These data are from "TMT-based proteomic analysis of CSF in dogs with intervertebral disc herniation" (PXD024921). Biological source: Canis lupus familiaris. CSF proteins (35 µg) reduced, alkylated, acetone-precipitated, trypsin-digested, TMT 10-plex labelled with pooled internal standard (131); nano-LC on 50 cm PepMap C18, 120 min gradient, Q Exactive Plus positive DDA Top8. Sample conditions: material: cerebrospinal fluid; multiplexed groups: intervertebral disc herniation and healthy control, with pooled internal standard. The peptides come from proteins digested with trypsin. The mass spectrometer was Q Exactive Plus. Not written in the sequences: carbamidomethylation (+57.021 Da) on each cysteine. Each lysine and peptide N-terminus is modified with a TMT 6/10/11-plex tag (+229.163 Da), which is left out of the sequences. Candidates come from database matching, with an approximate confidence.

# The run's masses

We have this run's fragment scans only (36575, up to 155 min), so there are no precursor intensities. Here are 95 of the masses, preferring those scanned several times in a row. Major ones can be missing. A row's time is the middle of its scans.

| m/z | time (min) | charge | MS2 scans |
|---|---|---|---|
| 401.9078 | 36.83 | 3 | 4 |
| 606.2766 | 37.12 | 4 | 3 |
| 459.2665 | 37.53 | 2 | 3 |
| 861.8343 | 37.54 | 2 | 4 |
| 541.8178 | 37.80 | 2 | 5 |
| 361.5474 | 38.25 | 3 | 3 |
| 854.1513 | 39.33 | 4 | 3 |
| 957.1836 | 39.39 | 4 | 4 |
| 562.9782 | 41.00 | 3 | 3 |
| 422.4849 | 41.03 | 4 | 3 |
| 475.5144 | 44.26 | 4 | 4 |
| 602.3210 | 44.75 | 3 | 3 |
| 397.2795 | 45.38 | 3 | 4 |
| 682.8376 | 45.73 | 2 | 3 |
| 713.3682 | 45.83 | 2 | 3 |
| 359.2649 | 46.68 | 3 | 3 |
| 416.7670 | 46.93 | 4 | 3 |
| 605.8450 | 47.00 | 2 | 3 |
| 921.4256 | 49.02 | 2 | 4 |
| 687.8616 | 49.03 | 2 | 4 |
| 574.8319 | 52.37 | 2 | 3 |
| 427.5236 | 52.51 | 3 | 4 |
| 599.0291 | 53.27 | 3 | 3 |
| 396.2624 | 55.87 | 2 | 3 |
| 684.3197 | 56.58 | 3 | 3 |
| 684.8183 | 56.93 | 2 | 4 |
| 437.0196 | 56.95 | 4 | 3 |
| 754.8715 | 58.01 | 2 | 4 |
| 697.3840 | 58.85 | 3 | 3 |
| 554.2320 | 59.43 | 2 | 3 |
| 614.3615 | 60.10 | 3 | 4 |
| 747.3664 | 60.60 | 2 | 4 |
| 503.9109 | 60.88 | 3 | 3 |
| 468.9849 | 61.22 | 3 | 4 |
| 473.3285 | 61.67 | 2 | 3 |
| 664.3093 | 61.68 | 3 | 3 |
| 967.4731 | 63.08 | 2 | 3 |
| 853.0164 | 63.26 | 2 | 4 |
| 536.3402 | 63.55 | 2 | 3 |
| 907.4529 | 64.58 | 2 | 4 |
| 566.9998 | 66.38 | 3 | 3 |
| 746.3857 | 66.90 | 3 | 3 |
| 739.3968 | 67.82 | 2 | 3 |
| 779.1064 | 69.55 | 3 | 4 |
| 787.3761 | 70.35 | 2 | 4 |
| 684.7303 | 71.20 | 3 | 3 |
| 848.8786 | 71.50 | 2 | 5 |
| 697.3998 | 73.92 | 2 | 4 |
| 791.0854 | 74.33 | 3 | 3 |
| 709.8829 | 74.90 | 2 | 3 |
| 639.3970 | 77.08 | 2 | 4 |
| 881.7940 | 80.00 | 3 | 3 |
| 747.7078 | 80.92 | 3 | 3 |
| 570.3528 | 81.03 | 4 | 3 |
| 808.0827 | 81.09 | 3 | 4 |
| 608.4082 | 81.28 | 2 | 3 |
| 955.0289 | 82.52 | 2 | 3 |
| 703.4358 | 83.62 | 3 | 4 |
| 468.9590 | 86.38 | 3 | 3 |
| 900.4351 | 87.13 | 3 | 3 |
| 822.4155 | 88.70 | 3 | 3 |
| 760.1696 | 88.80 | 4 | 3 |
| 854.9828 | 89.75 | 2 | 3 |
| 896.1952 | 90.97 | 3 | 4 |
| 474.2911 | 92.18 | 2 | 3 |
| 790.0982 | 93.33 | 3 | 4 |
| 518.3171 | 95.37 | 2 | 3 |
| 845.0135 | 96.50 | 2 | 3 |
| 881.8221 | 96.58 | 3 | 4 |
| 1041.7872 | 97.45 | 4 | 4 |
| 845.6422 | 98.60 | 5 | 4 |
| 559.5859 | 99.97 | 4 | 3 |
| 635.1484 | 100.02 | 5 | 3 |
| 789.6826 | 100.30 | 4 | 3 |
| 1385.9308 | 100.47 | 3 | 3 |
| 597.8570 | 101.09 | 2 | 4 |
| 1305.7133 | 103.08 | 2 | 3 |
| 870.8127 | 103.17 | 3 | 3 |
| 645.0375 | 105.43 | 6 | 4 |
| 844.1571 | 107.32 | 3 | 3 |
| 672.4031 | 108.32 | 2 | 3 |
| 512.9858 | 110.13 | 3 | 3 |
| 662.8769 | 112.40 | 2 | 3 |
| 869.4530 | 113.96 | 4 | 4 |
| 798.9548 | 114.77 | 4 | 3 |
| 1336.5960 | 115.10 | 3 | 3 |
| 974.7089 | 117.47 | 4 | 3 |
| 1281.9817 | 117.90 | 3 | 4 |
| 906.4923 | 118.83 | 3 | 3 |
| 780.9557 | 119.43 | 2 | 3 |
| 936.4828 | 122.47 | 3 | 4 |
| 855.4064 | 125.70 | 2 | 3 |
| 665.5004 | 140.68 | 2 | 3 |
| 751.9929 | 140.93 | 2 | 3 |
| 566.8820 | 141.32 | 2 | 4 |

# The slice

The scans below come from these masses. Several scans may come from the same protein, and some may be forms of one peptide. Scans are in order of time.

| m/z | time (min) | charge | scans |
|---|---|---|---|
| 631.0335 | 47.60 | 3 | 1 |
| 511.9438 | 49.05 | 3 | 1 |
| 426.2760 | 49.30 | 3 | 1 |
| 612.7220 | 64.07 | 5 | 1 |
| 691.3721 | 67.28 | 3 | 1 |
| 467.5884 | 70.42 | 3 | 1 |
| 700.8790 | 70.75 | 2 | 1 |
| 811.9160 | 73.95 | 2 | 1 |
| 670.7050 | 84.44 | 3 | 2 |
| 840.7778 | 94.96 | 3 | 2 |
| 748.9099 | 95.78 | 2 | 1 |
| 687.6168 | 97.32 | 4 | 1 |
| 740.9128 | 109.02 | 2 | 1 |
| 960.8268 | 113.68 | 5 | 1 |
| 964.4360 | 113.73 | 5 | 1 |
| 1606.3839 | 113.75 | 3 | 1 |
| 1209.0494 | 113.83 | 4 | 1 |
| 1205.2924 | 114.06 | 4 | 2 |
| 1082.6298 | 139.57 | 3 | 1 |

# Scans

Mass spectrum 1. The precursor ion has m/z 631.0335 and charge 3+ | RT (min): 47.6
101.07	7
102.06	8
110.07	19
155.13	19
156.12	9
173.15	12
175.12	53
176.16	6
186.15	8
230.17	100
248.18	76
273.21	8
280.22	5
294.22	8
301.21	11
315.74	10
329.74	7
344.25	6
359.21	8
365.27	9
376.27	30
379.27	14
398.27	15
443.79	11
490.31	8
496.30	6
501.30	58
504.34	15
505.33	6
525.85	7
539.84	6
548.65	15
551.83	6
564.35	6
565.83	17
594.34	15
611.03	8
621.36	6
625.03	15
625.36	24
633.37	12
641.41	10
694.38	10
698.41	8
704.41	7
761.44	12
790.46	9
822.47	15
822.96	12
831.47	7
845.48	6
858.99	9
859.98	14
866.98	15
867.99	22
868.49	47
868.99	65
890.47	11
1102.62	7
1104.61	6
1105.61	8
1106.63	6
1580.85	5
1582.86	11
Identified fragments: 376.27 is y1 | 504.34 is y2 | 633.37 is y3 | 704.41 is y4 | 761.44 is y5 | 890.47 is y6 | 294.22 is b1++ | 329.74 is b2++ | 379.27 is b3++ | 443.79 is b4++ | 501.30 is b5++ | 565.83 is b6++ | 594.34 is b7++ | 694.38 is b9++ | 625.03 is precursor-H2O+++ | 101.07 is Imm-Q | 102.06 is Imm-E | 230.17 is whole tag | 625.36 is precursor-H2O+++ iso1
Interpretation: KAVEDEGAEQK [good]
From: Antithrombin-III (A0A8C0M2D1)

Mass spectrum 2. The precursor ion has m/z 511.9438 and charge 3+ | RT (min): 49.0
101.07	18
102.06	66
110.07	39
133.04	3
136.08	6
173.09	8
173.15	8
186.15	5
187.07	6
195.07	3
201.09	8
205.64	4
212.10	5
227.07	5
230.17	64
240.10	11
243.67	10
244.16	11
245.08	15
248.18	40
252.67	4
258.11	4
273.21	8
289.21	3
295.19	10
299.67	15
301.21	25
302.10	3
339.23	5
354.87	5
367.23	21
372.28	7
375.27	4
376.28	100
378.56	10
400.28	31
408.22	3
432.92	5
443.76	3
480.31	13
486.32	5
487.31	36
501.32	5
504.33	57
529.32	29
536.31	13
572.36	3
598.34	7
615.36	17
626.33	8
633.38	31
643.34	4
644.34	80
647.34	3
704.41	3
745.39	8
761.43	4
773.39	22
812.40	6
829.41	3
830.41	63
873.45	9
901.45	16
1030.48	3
Against scan 1, this peptide measures about 357.27 Da lighter. The peaks in common include scan 1's y1, y2, y3 and y5.
Identified fragments: 376.28 is y1 | 504.33 is y2 | 252.67 is y2++ | 633.38 is y3 | 761.43 is y5 | 301.21 is b1 | 400.28 is b2 | 529.32 is b3 | 644.34 is b4 | 773.39 is b5 | 830.41 is b6 | 901.45 is b7 | 1030.48 is b8 | 486.32 is y2-H2O | 487.31 is y2-NH3 | 244.16 is y2-NH3++ | 615.36 is y3-H2O | 873.45 is y6-NH3 | 626.33 is b4-H2O | 812.40 is b6-H2O | 273.21 is a1 | 372.28 is a2 | 501.32 is a3 | 745.39 is a5 | 173.09 is internal AE-CO | 187.07 is internal EG | 201.09 is internal AE | 227.07 is internal ED-H2O | 240.10 is internal EQ-H2O | 245.08 is internal ED | 258.11 is internal EQ | 302.10 is internal DEG | 101.07 is Imm-Q | 102.06 is Imm-E | 230.17 is whole tag
Interpretation: AVEDEGAEQK [firm]
From: Antithrombin-III (A0A8C0M2D1)

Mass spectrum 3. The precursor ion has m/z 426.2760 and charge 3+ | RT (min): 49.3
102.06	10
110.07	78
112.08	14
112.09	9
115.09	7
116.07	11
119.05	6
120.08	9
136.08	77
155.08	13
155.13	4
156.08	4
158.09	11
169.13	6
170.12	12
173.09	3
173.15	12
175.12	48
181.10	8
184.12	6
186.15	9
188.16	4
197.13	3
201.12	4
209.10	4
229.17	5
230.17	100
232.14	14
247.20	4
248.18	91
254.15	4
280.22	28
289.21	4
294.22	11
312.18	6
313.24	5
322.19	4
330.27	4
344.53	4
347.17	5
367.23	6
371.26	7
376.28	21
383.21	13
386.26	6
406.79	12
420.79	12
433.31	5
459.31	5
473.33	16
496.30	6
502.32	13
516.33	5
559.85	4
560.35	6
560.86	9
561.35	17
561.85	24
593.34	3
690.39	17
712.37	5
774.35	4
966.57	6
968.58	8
Identified fragments: 175.12 is y1 | 593.34 is y5 | 690.39 is y6 | 294.22 is b1++ | 371.26 is b3++ | 420.79 is b4++ | 502.32 is b5++ | 158.09 is y1-NH3 | 254.15 is internal PGV | 112.09 is Imm-R-NH3 | 136.08 is Imm-Y | 230.17 is whole tag
Interpretation: KPGVYVR [firm]
From: Plasminogen (PLG, A0A8C0N481)

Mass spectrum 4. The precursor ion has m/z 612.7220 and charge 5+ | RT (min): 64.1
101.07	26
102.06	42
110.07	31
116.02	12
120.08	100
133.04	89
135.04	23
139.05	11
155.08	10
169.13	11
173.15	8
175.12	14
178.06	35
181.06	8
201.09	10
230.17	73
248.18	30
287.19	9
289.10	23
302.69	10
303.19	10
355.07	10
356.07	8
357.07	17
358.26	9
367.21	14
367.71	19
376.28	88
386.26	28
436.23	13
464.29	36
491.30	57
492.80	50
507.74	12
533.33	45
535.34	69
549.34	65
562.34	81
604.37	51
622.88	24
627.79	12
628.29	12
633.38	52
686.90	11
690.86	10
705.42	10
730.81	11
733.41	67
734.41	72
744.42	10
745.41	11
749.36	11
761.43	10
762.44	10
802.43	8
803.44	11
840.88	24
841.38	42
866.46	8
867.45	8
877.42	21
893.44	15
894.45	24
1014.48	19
Identified fragments: 175.12 is y1 | 436.23 is y4 | 749.36 is y20+++ | 464.29 is b4++ | 492.80 is b5++ | 549.34 is b6++ | 622.88 is b7++ | 686.90 is b8++ | 101.07 is Imm-Q | 102.06 is Imm-E | 110.07 is Imm-H | 120.08 is Imm-F | 230.17 is whole tag
Interpretation: QKPDGIFQEDGPVIHQ[Deamidated]EMIGGFR with an M+2 precursor [speculative] or QKPDGIFQEDGPVIHQEMIGGFR with an M+3 precursor [speculative] or QKPDGIFQ[Deamidated]EDGPVIHQEMIGGFR with an M+2 precursor [speculative]
From: Complement C3 (C3, Q2UVX4, Bos taurus), a common contaminant, if the peptide is right

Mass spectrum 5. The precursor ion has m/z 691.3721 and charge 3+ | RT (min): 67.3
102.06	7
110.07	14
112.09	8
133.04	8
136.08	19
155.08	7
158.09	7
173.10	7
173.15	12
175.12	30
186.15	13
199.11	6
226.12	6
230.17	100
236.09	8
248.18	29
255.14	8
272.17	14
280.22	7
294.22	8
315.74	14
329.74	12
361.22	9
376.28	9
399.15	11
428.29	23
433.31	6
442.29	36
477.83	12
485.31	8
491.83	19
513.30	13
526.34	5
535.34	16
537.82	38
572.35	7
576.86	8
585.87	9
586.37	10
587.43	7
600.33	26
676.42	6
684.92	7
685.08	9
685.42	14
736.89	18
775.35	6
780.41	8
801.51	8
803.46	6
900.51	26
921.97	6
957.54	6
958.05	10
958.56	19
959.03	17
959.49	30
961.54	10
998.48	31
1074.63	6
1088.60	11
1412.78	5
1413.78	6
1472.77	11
Identified fragments: 175.12 is y1 | 272.17 is y2 | 801.51 is y5 | 961.54 is y6 | 1074.63 is y7 | 537.82 is y7++ | 1472.77 is y11 | 736.89 is y11++ | 780.41 is y12++ | 513.30 is b2 | 600.33 is b3 | 998.48 is b7 | 158.09 is y1-NH3 | 255.14 is y2-NH3 | 485.31 is a2 | 399.15 is internal PGED | 102.06 is Imm-E | 112.09 is Imm-R-NH3 | 133.04 is Imm-C(cam) | 230.17 is whole tag
Interpretation: PWSPGEDICTAKPR [firm]
From: Antithrombin-III (A0A8C0M2D1)

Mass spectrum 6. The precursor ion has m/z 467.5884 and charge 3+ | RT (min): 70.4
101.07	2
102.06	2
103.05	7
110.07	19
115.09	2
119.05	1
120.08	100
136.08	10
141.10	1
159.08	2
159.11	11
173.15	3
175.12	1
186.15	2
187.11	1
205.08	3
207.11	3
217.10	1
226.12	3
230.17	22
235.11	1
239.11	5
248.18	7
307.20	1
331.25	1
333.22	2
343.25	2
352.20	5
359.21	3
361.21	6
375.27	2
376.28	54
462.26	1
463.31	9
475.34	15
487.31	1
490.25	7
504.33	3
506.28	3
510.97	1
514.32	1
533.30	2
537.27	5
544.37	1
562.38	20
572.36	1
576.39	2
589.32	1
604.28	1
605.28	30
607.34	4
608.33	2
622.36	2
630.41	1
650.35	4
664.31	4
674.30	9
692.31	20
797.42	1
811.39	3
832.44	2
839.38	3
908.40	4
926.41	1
Identified fragments: 376.28 is y1 | 475.34 is y2 | 562.38 is y3 | 361.21 is b1 | 490.25 is b2 | 605.28 is b3 | 692.31 is b4 | 839.38 is b5 | 926.41 is b6 | 544.37 is y3-H2O | 674.30 is b4-H2O | 908.40 is b6-H2O | 333.22 is a1 | 462.26 is a2 | 664.31 is a4 | 811.39 is a5 | 159.11 is internal SV-CO | 187.11 is internal SV | 207.11 is internal SF-CO | 217.10 is internal SF-H2O | 235.11 is internal SF | 102.06 is Imm-E | 120.08 is Imm-F | 230.17 is whole tag
Interpretation: MEDSFSVK [firm]
From: Antithrombin-III (A0A8C0M2D1)

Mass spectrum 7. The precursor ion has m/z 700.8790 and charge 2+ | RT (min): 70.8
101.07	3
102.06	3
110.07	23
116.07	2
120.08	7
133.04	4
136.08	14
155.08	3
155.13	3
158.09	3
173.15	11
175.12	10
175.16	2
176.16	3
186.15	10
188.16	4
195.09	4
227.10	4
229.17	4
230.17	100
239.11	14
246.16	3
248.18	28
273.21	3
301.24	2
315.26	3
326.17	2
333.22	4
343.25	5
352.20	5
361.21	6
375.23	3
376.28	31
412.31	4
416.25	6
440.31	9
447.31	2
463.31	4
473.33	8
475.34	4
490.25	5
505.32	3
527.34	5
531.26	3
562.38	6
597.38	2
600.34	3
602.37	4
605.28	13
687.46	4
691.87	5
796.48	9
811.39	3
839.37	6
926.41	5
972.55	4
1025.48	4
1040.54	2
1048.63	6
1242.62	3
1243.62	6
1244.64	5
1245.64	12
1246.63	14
Same neutral mass as scan 6, at another charge and at about the same time. Recurring here: that scan's b1, b2, b3, b5, b6, y1, y2 and y3.
Identified fragments: 376.28 is y1 | 475.34 is y2 | 562.38 is y3 | 796.48 is y5 | 1040.54 is y7 | 361.21 is b1 | 490.25 is b2 | 605.28 is b3 | 839.37 is b5 | 926.41 is b6 | 1025.48 is b7 | 333.22 is a1 | 811.39 is a5 | 691.87 is precursor-H2O++ | 102.06 is Imm-E | 120.08 is Imm-F | 230.17 is whole tag
Interpretation: MEDSFSVK [firm]
From: Antithrombin-III (A0A8C0M2D1)

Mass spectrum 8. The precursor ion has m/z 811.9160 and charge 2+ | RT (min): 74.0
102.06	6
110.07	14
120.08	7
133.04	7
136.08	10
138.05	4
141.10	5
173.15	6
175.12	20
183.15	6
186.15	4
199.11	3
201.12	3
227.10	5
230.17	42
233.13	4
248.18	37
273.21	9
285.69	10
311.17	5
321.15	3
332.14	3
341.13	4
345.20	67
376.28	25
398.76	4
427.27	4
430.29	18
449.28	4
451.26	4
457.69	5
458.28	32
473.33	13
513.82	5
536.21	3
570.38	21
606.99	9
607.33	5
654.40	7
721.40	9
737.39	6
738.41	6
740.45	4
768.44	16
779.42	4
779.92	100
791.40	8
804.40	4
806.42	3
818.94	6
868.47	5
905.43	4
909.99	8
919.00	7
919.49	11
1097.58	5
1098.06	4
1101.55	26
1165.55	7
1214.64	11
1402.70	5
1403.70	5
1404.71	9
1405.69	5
Identified fragments: 175.12 is y1 | 451.26 is y3 | 1165.55 is y9 | 345.20 is b1 | 458.28 is b2 | 654.40 is b4 | 768.44 is b5 | 321.15 is y2-NH3 | 905.43 is y7-CH4SO | 1101.55 is y9-CH4SO | 1214.64 is y10-CH4SO | 430.29 is a2 | 740.45 is a5 | 779.92 is precursor-CH4SO++ | 311.17 is internal PVN | 133.04 is Imm-C(cam) | 136.08 is Imm-Y | 230.17 is whole tag
Interpretation: DIPVNPM[Oxidation]CIYR [firm]
From: Antithrombin-III (A0A8C0M2D1)

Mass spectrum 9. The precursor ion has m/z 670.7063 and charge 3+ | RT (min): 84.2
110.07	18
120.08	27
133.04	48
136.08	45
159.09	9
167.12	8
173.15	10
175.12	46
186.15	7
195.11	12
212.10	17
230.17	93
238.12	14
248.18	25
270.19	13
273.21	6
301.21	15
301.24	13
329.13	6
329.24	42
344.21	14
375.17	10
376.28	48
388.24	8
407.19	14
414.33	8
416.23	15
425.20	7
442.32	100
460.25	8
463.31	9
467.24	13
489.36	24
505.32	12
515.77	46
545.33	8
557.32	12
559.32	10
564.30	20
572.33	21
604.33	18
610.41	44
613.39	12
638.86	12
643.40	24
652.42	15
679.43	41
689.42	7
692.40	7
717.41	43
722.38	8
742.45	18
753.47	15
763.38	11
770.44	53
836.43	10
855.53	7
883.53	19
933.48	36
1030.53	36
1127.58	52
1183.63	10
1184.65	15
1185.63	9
Identified fragments: 175.12 is y1 | 460.25 is y4 | 559.32 is y5 | 722.38 is y6 | 836.43 is y7 | 933.48 is y8 | 467.24 is y8++ | 1030.53 is y9 | 515.77 is y9++ | 1127.58 is y10 | 564.30 is y10++ | 329.24 is b1 | 442.32 is b2 | 610.41 is b4 | 770.44 is b5 | 883.53 is b6 | 301.24 is a1 | 414.33 is a2 | 742.45 is a5 | 855.53 is a6 | 167.12 is internal PP-CO | 195.11 is internal PP | 212.10 is internal PN | 329.13 is internal PAC | 375.17 is internal PNY | 133.04 is Imm-C(cam) | 136.08 is Imm-Y | 230.17 is whole tag
Interpretation: VIPACLPPPNYVVADR [firm]
From: Plasminogen (PLG, A0A8C0N481)

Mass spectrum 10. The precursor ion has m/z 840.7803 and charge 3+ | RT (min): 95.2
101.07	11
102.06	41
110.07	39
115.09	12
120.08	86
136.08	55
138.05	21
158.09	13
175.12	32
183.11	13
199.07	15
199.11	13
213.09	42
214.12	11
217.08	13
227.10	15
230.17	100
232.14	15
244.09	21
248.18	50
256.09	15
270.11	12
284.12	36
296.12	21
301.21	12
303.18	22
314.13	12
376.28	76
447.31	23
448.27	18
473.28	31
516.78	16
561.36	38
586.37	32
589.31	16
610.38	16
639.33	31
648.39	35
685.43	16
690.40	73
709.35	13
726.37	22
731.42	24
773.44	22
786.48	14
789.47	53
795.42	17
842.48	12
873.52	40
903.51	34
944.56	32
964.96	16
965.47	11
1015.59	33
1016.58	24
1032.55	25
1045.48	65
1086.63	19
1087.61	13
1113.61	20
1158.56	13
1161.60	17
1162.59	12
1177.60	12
Identified fragments: 175.12 is y1 | 232.14 is y2 | 303.18 is y3 | 473.28 is y5 | 586.37 is y6 | 685.43 is y7 | 786.48 is y8 | 873.52 is y9 | 944.56 is y10 | 1015.59 is y11 | 1086.63 is y12 | 301.21 is b1 | 448.27 is b2 | 561.36 is b3 | 690.40 is b4 | 789.47 is b5 | 903.51 is b6 | 1032.55 is b7 | 1161.60 is b8 | 158.09 is y1-NH3 | 214.12 is internal AAA | 102.06 is Imm-E | 120.08 is Imm-F | 230.17 is whole tag
Interpretation: AFLEVNEEGSEAAASTVIGIAGR [firm]
From: Antithrombin-III (A0A8C0M2D1)

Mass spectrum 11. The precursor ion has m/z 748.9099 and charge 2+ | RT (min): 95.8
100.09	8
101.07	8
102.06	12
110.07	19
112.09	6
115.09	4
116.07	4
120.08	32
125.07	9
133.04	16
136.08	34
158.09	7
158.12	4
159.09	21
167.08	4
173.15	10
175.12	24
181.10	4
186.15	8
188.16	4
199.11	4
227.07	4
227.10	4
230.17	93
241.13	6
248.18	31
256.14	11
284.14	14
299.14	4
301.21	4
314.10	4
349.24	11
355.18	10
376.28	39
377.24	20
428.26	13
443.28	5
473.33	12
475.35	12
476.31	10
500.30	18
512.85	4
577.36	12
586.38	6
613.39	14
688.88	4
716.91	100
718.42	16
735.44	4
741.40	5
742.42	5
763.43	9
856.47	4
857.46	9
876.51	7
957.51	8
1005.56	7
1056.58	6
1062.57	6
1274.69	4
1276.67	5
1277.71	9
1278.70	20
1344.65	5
Identified fragments: 175.12 is y1 | 377.24 is b1 | 476.31 is b2 | 577.36 is b3 | 763.43 is b4 | 876.51 is b5 | 1005.56 is b6 | 1062.57 is b7 | 158.09 is y1-NH3 | 428.26 is y4-CH4SO | 856.47 is y7-CH4SO | 957.51 is y8-CH4SO | 1056.58 is y9-CH4SO | 349.24 is a1 | 735.44 is a4 | 716.91 is precursor-CH4SO++ | 102.06 is Imm-E | 112.09 is Imm-R-NH3 | 120.08 is Imm-F | 159.09 is Imm-W | 230.17 is whole tag
Interpretation: FVTWIEGIM[Oxidation]R [firm]
From: Plasminogen (PLG, A0A8C0N481)

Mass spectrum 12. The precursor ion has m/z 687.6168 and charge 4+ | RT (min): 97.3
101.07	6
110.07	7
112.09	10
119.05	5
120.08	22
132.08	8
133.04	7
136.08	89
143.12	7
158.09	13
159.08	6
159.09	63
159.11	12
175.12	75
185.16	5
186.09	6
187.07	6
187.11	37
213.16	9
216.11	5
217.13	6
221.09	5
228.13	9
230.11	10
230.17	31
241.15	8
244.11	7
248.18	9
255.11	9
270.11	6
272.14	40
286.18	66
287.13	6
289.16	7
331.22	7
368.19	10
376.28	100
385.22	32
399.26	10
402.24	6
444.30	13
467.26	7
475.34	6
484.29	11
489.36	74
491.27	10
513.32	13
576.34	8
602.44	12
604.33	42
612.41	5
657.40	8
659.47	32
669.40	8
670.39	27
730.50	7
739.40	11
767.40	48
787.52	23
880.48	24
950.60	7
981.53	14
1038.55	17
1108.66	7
Identified fragments: 376.28 is y1 | 489.36 is y2 | 602.44 is y3 | 659.47 is y4 | 730.50 is y5 | 787.52 is y6 | 1108.66 is y9 | 331.22 is b1 | 444.30 is b2 | 604.33 is b3 | 767.40 is b4 | 880.48 is b5 | 981.53 is b6 | 1038.55 is b7 | 576.34 is a3 | 739.40 is a4 | 158.09 is internal QG-CO | 159.08 is internal TG | 186.09 is internal QG | 187.07 is internal GE | 216.11 is internal GW-CO | 221.09 is internal YG | 230.11 is internal TQ | 244.11 is internal GW | 287.13 is internal TQG | 101.07 is Imm-Q | 133.04 is Imm-C(cam) | 136.08 is Imm-Y | 159.09 is Imm-W | 230.17 is whole tag
Interpretation: TLCYITGWGETQGTYGAGLLK [firm]
From: Plasminogen (PLG, A0A8C0N481)

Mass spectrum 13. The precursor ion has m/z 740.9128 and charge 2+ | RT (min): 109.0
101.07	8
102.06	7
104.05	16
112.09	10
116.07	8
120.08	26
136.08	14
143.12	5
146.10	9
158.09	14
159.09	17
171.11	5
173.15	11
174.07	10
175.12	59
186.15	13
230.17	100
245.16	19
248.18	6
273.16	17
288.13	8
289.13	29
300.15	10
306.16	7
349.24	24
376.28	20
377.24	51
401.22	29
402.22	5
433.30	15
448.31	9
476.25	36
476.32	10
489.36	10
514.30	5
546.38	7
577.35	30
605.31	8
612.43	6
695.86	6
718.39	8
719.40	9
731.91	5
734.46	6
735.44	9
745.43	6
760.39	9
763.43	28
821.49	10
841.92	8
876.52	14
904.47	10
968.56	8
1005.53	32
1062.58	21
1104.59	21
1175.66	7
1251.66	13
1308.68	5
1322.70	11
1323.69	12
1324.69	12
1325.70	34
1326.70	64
Relative to scan 11, the neutral mass is about 15.99 Da lighter. Recurring here: that scan's b1, b3, b4, b5, b7 and y1.
Identified fragments: 175.12 is y1 | 306.16 is y2 | 605.31 is y5 | 718.39 is y6 | 904.47 is y7 | 1104.59 is y9 | 377.24 is b1 | 577.35 is b3 | 763.43 is b4 | 876.52 is b5 | 1062.58 is b7 | 1175.66 is b8 | 158.09 is y1-NH3 | 289.13 is y2-NH3 | 402.22 is y3-NH3 | 745.43 is b4-H2O | 349.24 is a1 | 448.31 is a2 | 735.44 is a4 | 731.91 is precursor-H2O++ | 143.12 is internal GI-CO | 171.11 is internal GI | 288.13 is internal TW | 300.15 is internal IEG | 401.22 is internal TWI | 102.06 is Imm-E | 104.05 is Imm-M | 112.09 is Imm-R-NH3 | 120.08 is Imm-F | 159.09 is Imm-W | 230.17 is whole tag
Interpretation: FVTWIEGIMR [firm]
From: Plasminogen (PLG, A0A8C0N481)

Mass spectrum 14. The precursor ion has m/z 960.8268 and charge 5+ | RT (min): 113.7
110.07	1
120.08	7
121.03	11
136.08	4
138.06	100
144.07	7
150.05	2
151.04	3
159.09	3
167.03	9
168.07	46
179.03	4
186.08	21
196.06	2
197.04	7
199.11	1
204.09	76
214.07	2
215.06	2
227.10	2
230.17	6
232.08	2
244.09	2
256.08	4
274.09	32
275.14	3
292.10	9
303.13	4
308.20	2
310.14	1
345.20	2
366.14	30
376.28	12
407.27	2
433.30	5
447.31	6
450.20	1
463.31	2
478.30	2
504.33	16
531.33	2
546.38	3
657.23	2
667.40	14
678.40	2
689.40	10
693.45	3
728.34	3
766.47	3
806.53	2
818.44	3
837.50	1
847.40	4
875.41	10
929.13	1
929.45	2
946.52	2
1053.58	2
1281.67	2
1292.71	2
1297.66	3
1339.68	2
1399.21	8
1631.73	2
Identified fragments: 376.28 is y1 | 447.31 is y2 | 504.33 is y3 | 667.40 is y4 | 766.47 is y5 | 837.50 is y6 | 1053.58 is y8 | 531.33 is b3 | 678.40 is b4 | 138.06 is oxonium HexNAc fragment | 144.07 is oxonium HexNAc fragment | 168.07 is oxonium HexNAc-2H2O | 186.08 is oxonium HexNAc-H2O | 204.09 is oxonium HexNAc | 274.09 is oxonium NeuAc-H2O | 292.10 is oxonium NeuAc | 366.14 is oxonium HexHexNAc | 657.23 is oxonium HexHexNAcNeuAc | 1297.66 is Y0++ | 1399.21 is Y1++ | 244.09 is internal NE | 120.08 is Imm-F | 136.08 is Imm-Y | 230.17 is whole tag
Interpretation: SLTFN[Glycan:HexNAc4Hex5NeuAc2]ETYQDISEAVYGAK with an M+1 precursor [good]
From: Antithrombin-III (A0A8C0M2D1)

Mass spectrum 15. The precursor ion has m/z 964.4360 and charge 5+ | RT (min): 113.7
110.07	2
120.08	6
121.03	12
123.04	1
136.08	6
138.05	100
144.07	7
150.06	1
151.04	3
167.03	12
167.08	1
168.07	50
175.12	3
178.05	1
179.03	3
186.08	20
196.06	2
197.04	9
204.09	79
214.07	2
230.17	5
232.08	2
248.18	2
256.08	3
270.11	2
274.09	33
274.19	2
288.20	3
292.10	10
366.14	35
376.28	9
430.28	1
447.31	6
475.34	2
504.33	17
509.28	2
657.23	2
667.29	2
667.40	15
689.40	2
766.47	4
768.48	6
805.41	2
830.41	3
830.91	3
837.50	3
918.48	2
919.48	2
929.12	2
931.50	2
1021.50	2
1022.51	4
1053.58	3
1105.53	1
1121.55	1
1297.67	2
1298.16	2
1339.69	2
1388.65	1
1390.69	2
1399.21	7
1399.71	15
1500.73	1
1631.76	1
Identified fragments: 376.28 is y1 | 447.31 is y2 | 504.33 is y3 | 667.40 is y4 | 766.47 is y5 | 837.50 is y6 | 1053.58 is y8 | 430.28 is b2 | 138.05 is oxonium HexNAc fragment | 144.07 is oxonium HexNAc fragment | 168.07 is oxonium HexNAc-2H2O | 186.08 is oxonium HexNAc-H2O | 204.09 is oxonium HexNAc | 366.14 is oxonium HexHexNAc | 1297.67 is Y0++ | 1399.21 is Y1++ | 120.08 is Imm-F | 136.08 is Imm-Y | 230.17 is whole tag | 1399.71 is Y1++ iso1
Interpretation: SLTFNETYQDISEAVYGAK with an N-glycan of about 2223 Da, composition not settled, taking the precursor as the M+1 isotope peak [good]
From: Antithrombin-III (A0A8C0M2D1)

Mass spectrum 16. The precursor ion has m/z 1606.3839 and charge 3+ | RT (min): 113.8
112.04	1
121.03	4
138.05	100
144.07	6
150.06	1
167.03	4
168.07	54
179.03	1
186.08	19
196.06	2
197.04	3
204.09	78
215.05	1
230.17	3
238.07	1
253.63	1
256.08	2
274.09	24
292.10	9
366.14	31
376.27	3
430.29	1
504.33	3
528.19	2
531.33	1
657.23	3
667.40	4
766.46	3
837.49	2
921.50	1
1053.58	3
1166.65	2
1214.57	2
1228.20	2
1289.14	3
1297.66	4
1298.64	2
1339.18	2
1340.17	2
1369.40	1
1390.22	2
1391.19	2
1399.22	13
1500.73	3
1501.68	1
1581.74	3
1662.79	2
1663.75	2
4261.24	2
Identified fragments: 376.27 is y1 | 504.33 is y3 | 667.40 is y4 | 766.46 is y5 | 837.49 is y6 | 1053.58 is y8 | 1166.65 is y9 | 430.29 is b2 | 531.33 is b3 | 921.50 is b6 | 138.05 is oxonium HexNAc fragment | 144.07 is oxonium HexNAc fragment | 168.07 is oxonium HexNAc-2H2O | 186.08 is oxonium HexNAc-H2O | 204.09 is oxonium HexNAc | 366.14 is oxonium HexHexNAc | 528.19 is oxonium Hex2HexNAc | 1297.66 is Y0++ | 1399.22 is Y1++ | 1500.73 is Y2++ | 1662.79 is Y4++ | 230.17 is whole tag
Interpretation: SLTFNETYQDISEAVYGAK with an N-glycan of about 2223 Da, composition not settled [good]
From: Antithrombin-III (A0A8C0M2D1)

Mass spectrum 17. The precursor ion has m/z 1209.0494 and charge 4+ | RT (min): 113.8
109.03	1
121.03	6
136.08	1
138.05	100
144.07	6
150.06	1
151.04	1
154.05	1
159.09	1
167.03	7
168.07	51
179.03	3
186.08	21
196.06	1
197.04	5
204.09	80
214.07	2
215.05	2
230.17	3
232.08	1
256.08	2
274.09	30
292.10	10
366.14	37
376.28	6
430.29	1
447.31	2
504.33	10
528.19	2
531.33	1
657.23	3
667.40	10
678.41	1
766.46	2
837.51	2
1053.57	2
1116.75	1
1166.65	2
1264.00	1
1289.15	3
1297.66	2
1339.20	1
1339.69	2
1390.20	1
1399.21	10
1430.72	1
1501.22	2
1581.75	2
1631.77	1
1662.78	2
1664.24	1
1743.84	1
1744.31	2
Identified fragments: 376.28 is y1 | 447.31 is y2 | 504.33 is y3 | 667.40 is y4 | 766.46 is y5 | 837.51 is y6 | 1053.57 is y8 | 1166.65 is y9 | 430.29 is b2 | 531.33 is b3 | 678.41 is b4 | 138.05 is oxonium HexNAc fragment | 144.07 is oxonium HexNAc fragment | 168.07 is oxonium HexNAc-2H2O | 186.08 is oxonium HexNAc-H2O | 204.09 is oxonium HexNAc | 366.14 is oxonium HexHexNAc | 528.19 is oxonium Hex2HexNAc | 1297.66 is Y0++ | 1399.21 is Y1++ | 1743.84 is Y5++ | 136.08 is Imm-Y | 230.17 is whole tag
Interpretation: SLTFNETYQDISEAVYGAK, glycosylated (about 2239 Da of glycan, composition uncertain) [good]
From: Antithrombin-III (A0A8C0M2D1)

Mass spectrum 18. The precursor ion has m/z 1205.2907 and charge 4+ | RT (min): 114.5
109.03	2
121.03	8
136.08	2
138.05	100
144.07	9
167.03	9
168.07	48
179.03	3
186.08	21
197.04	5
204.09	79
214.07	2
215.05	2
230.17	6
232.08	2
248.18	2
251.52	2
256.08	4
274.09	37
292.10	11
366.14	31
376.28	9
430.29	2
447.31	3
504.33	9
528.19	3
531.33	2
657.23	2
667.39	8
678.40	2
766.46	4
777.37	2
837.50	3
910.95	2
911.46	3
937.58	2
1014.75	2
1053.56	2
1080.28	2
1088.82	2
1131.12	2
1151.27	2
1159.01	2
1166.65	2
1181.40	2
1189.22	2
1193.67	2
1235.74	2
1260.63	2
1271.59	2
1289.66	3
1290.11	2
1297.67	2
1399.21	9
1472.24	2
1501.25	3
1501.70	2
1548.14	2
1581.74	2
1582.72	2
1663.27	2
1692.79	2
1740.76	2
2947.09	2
Identified fragments: 376.28 is y1 | 447.31 is y2 | 504.33 is y3 | 667.39 is y4 | 766.46 is y5 | 837.50 is y6 | 1053.56 is y8 | 1166.65 is y9 | 430.29 is b2 | 531.33 is b3 | 678.40 is b4 | 138.05 is oxonium HexNAc fragment | 144.07 is oxonium HexNAc fragment | 168.07 is oxonium HexNAc-2H2O | 186.08 is oxonium HexNAc-H2O | 204.09 is oxonium HexNAc | 274.09 is oxonium NeuAc-H2O | 292.10 is oxonium NeuAc | 366.14 is oxonium HexHexNAc | 528.19 is oxonium Hex2HexNAc | 657.23 is oxonium HexHexNAcNeuAc | 1297.67 is Y0++ | 1399.21 is Y1++ | 1472.24 is Y1+Fuc++ | 136.08 is Imm-Y | 230.17 is whole tag
Interpretation: SLTFN[Glycan:HexNAc4Hex6Fuc1NeuAc1]ETYQDISEAVYGAK with an M+2 precursor [good]
From: Antithrombin-III (A0A8C0M2D1)

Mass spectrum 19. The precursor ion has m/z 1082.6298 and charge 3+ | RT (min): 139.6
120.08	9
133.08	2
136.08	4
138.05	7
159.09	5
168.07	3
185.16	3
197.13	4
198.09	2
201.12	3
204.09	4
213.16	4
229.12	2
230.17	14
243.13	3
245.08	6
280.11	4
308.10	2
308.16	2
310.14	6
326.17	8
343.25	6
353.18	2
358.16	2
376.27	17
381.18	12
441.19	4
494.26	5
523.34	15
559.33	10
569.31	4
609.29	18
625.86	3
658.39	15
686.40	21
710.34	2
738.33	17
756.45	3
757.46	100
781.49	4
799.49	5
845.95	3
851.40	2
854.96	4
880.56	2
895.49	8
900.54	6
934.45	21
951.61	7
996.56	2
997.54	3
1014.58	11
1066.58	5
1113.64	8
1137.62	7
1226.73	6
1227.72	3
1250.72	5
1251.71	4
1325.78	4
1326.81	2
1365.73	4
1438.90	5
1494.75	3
Identified fragments: 376.27 is y1 | 523.34 is y2 | 686.40 is y3 | 799.49 is y4 | 900.54 is y5 | 1014.58 is y6 | 1113.64 is y7 | 1226.73 is y8 | 343.25 is b1 | 559.33 is b3 | 658.39 is b4 | 757.46 is b5 | 1137.62 is b9 | 1250.72 is b10 | 1365.73 is b11 | 996.56 is y6-H2O | 997.54 is y6-NH3 | 185.16 is internal VL-CO | 197.13 is internal VP | 201.12 is internal TV | 213.16 is internal VL | 229.12 is internal ID | 243.13 is internal EL | 245.08 is internal DE | 310.14 is internal PPD | 358.16 is internal IDE | 381.18 is internal PPDA | 494.26 is internal PPDAI | 609.29 is internal PPDAID | 120.08 is Imm-F | 136.08 is Imm-Y | 230.17 is whole tag
Interpretation: ITDVVPPDAIDELTVLVLVNTIYFK [firm]
From: Antithrombin-III (A0A8C0M2D1)

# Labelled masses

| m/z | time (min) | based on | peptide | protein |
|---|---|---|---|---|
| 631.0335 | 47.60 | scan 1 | KAVEDEGAEQK | Antithrombin-III (A0A8C0M2D1) |
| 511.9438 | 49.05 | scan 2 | AVEDEGAEQK | Antithrombin-III (A0A8C0M2D1) |
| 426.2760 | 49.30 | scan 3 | KPGVYVR | PLG |
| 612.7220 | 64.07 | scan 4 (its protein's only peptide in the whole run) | QKPDGIFQEDGPVIHQ[Deamidated]EMIGGFR with an M+2 precursor (only a guess) | C3 of Bos taurus, a contaminant, if the peptide is right (rests on one peptide) |
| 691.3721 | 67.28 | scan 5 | PWSPGEDICTAKPR | Antithrombin-III (A0A8C0M2D1) |
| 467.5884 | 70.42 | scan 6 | MEDSFSVK | Antithrombin-III (A0A8C0M2D1) |
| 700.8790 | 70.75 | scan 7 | MEDSFSVK | Antithrombin-III (A0A8C0M2D1) |
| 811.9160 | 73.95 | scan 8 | DIPVNPM[Oxidation]CIYR | Antithrombin-III (A0A8C0M2D1) |
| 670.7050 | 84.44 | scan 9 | VIPACLPPPNYVVADR | PLG |
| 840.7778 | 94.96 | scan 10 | AFLEVNEEGSEAAASTVIGIAGR | Antithrombin-III (A0A8C0M2D1) |
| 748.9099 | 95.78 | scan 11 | FVTWIEGIM[Oxidation]R | PLG |
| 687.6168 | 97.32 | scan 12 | TLCYITGWGETQGTYGAGLLK | PLG |
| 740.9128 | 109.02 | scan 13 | FVTWIEGIMR | PLG |
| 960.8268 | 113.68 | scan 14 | SLTFN[Glycan:HexNAc4Hex5NeuAc2]ETYQDISEAVYGAK with an M+1 precursor | Antithrombin-III (A0A8C0M2D1) |
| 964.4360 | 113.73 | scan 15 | SLTFNETYQDISEAVYGAK, glycosylated (about 2223 Da of glycan, composition uncertain), taking the precursor as the M+1 isotope peak | Antithrombin-III (A0A8C0M2D1) |
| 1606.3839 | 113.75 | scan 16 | SLTFNETYQDISEAVYGAK carrying about 2223 Da of N-glycan of unsettled composition | Antithrombin-III (A0A8C0M2D1) |
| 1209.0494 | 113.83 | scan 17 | SLTFNETYQDISEAVYGAK carrying about 2239 Da of N-glycan of unsettled composition | Antithrombin-III (A0A8C0M2D1) |
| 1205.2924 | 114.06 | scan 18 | SLTFN[Glycan:HexNAc4Hex6Fuc1NeuAc1]ETYQDISEAVYGAK with an M+2 precursor | Antithrombin-III (A0A8C0M2D1) |
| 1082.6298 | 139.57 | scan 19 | ITDVVPPDAIDELTVLVLVNTIYFK | Antithrombin-III (A0A8C0M2D1) |

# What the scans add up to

- Scans 1, 2, 5, 6, 7, 8, 10, 14, 15, 16, 17, 18 and 19: 8 peptides of Antithrombin-III (A0A8C0M2D1). These scans cover residues 1189-1213, 1218-1228, 1340-1358, 1387-1411, 1514-1521 and 1560-1582 of its 1621 residues.
- Scans 3, 9, 11, 12 and 13: 4 peptides of Plasminogen (PLG, A0A8C0N481). These scans cover residues 683-719, 791-797 and 801-810 of its 812 residues.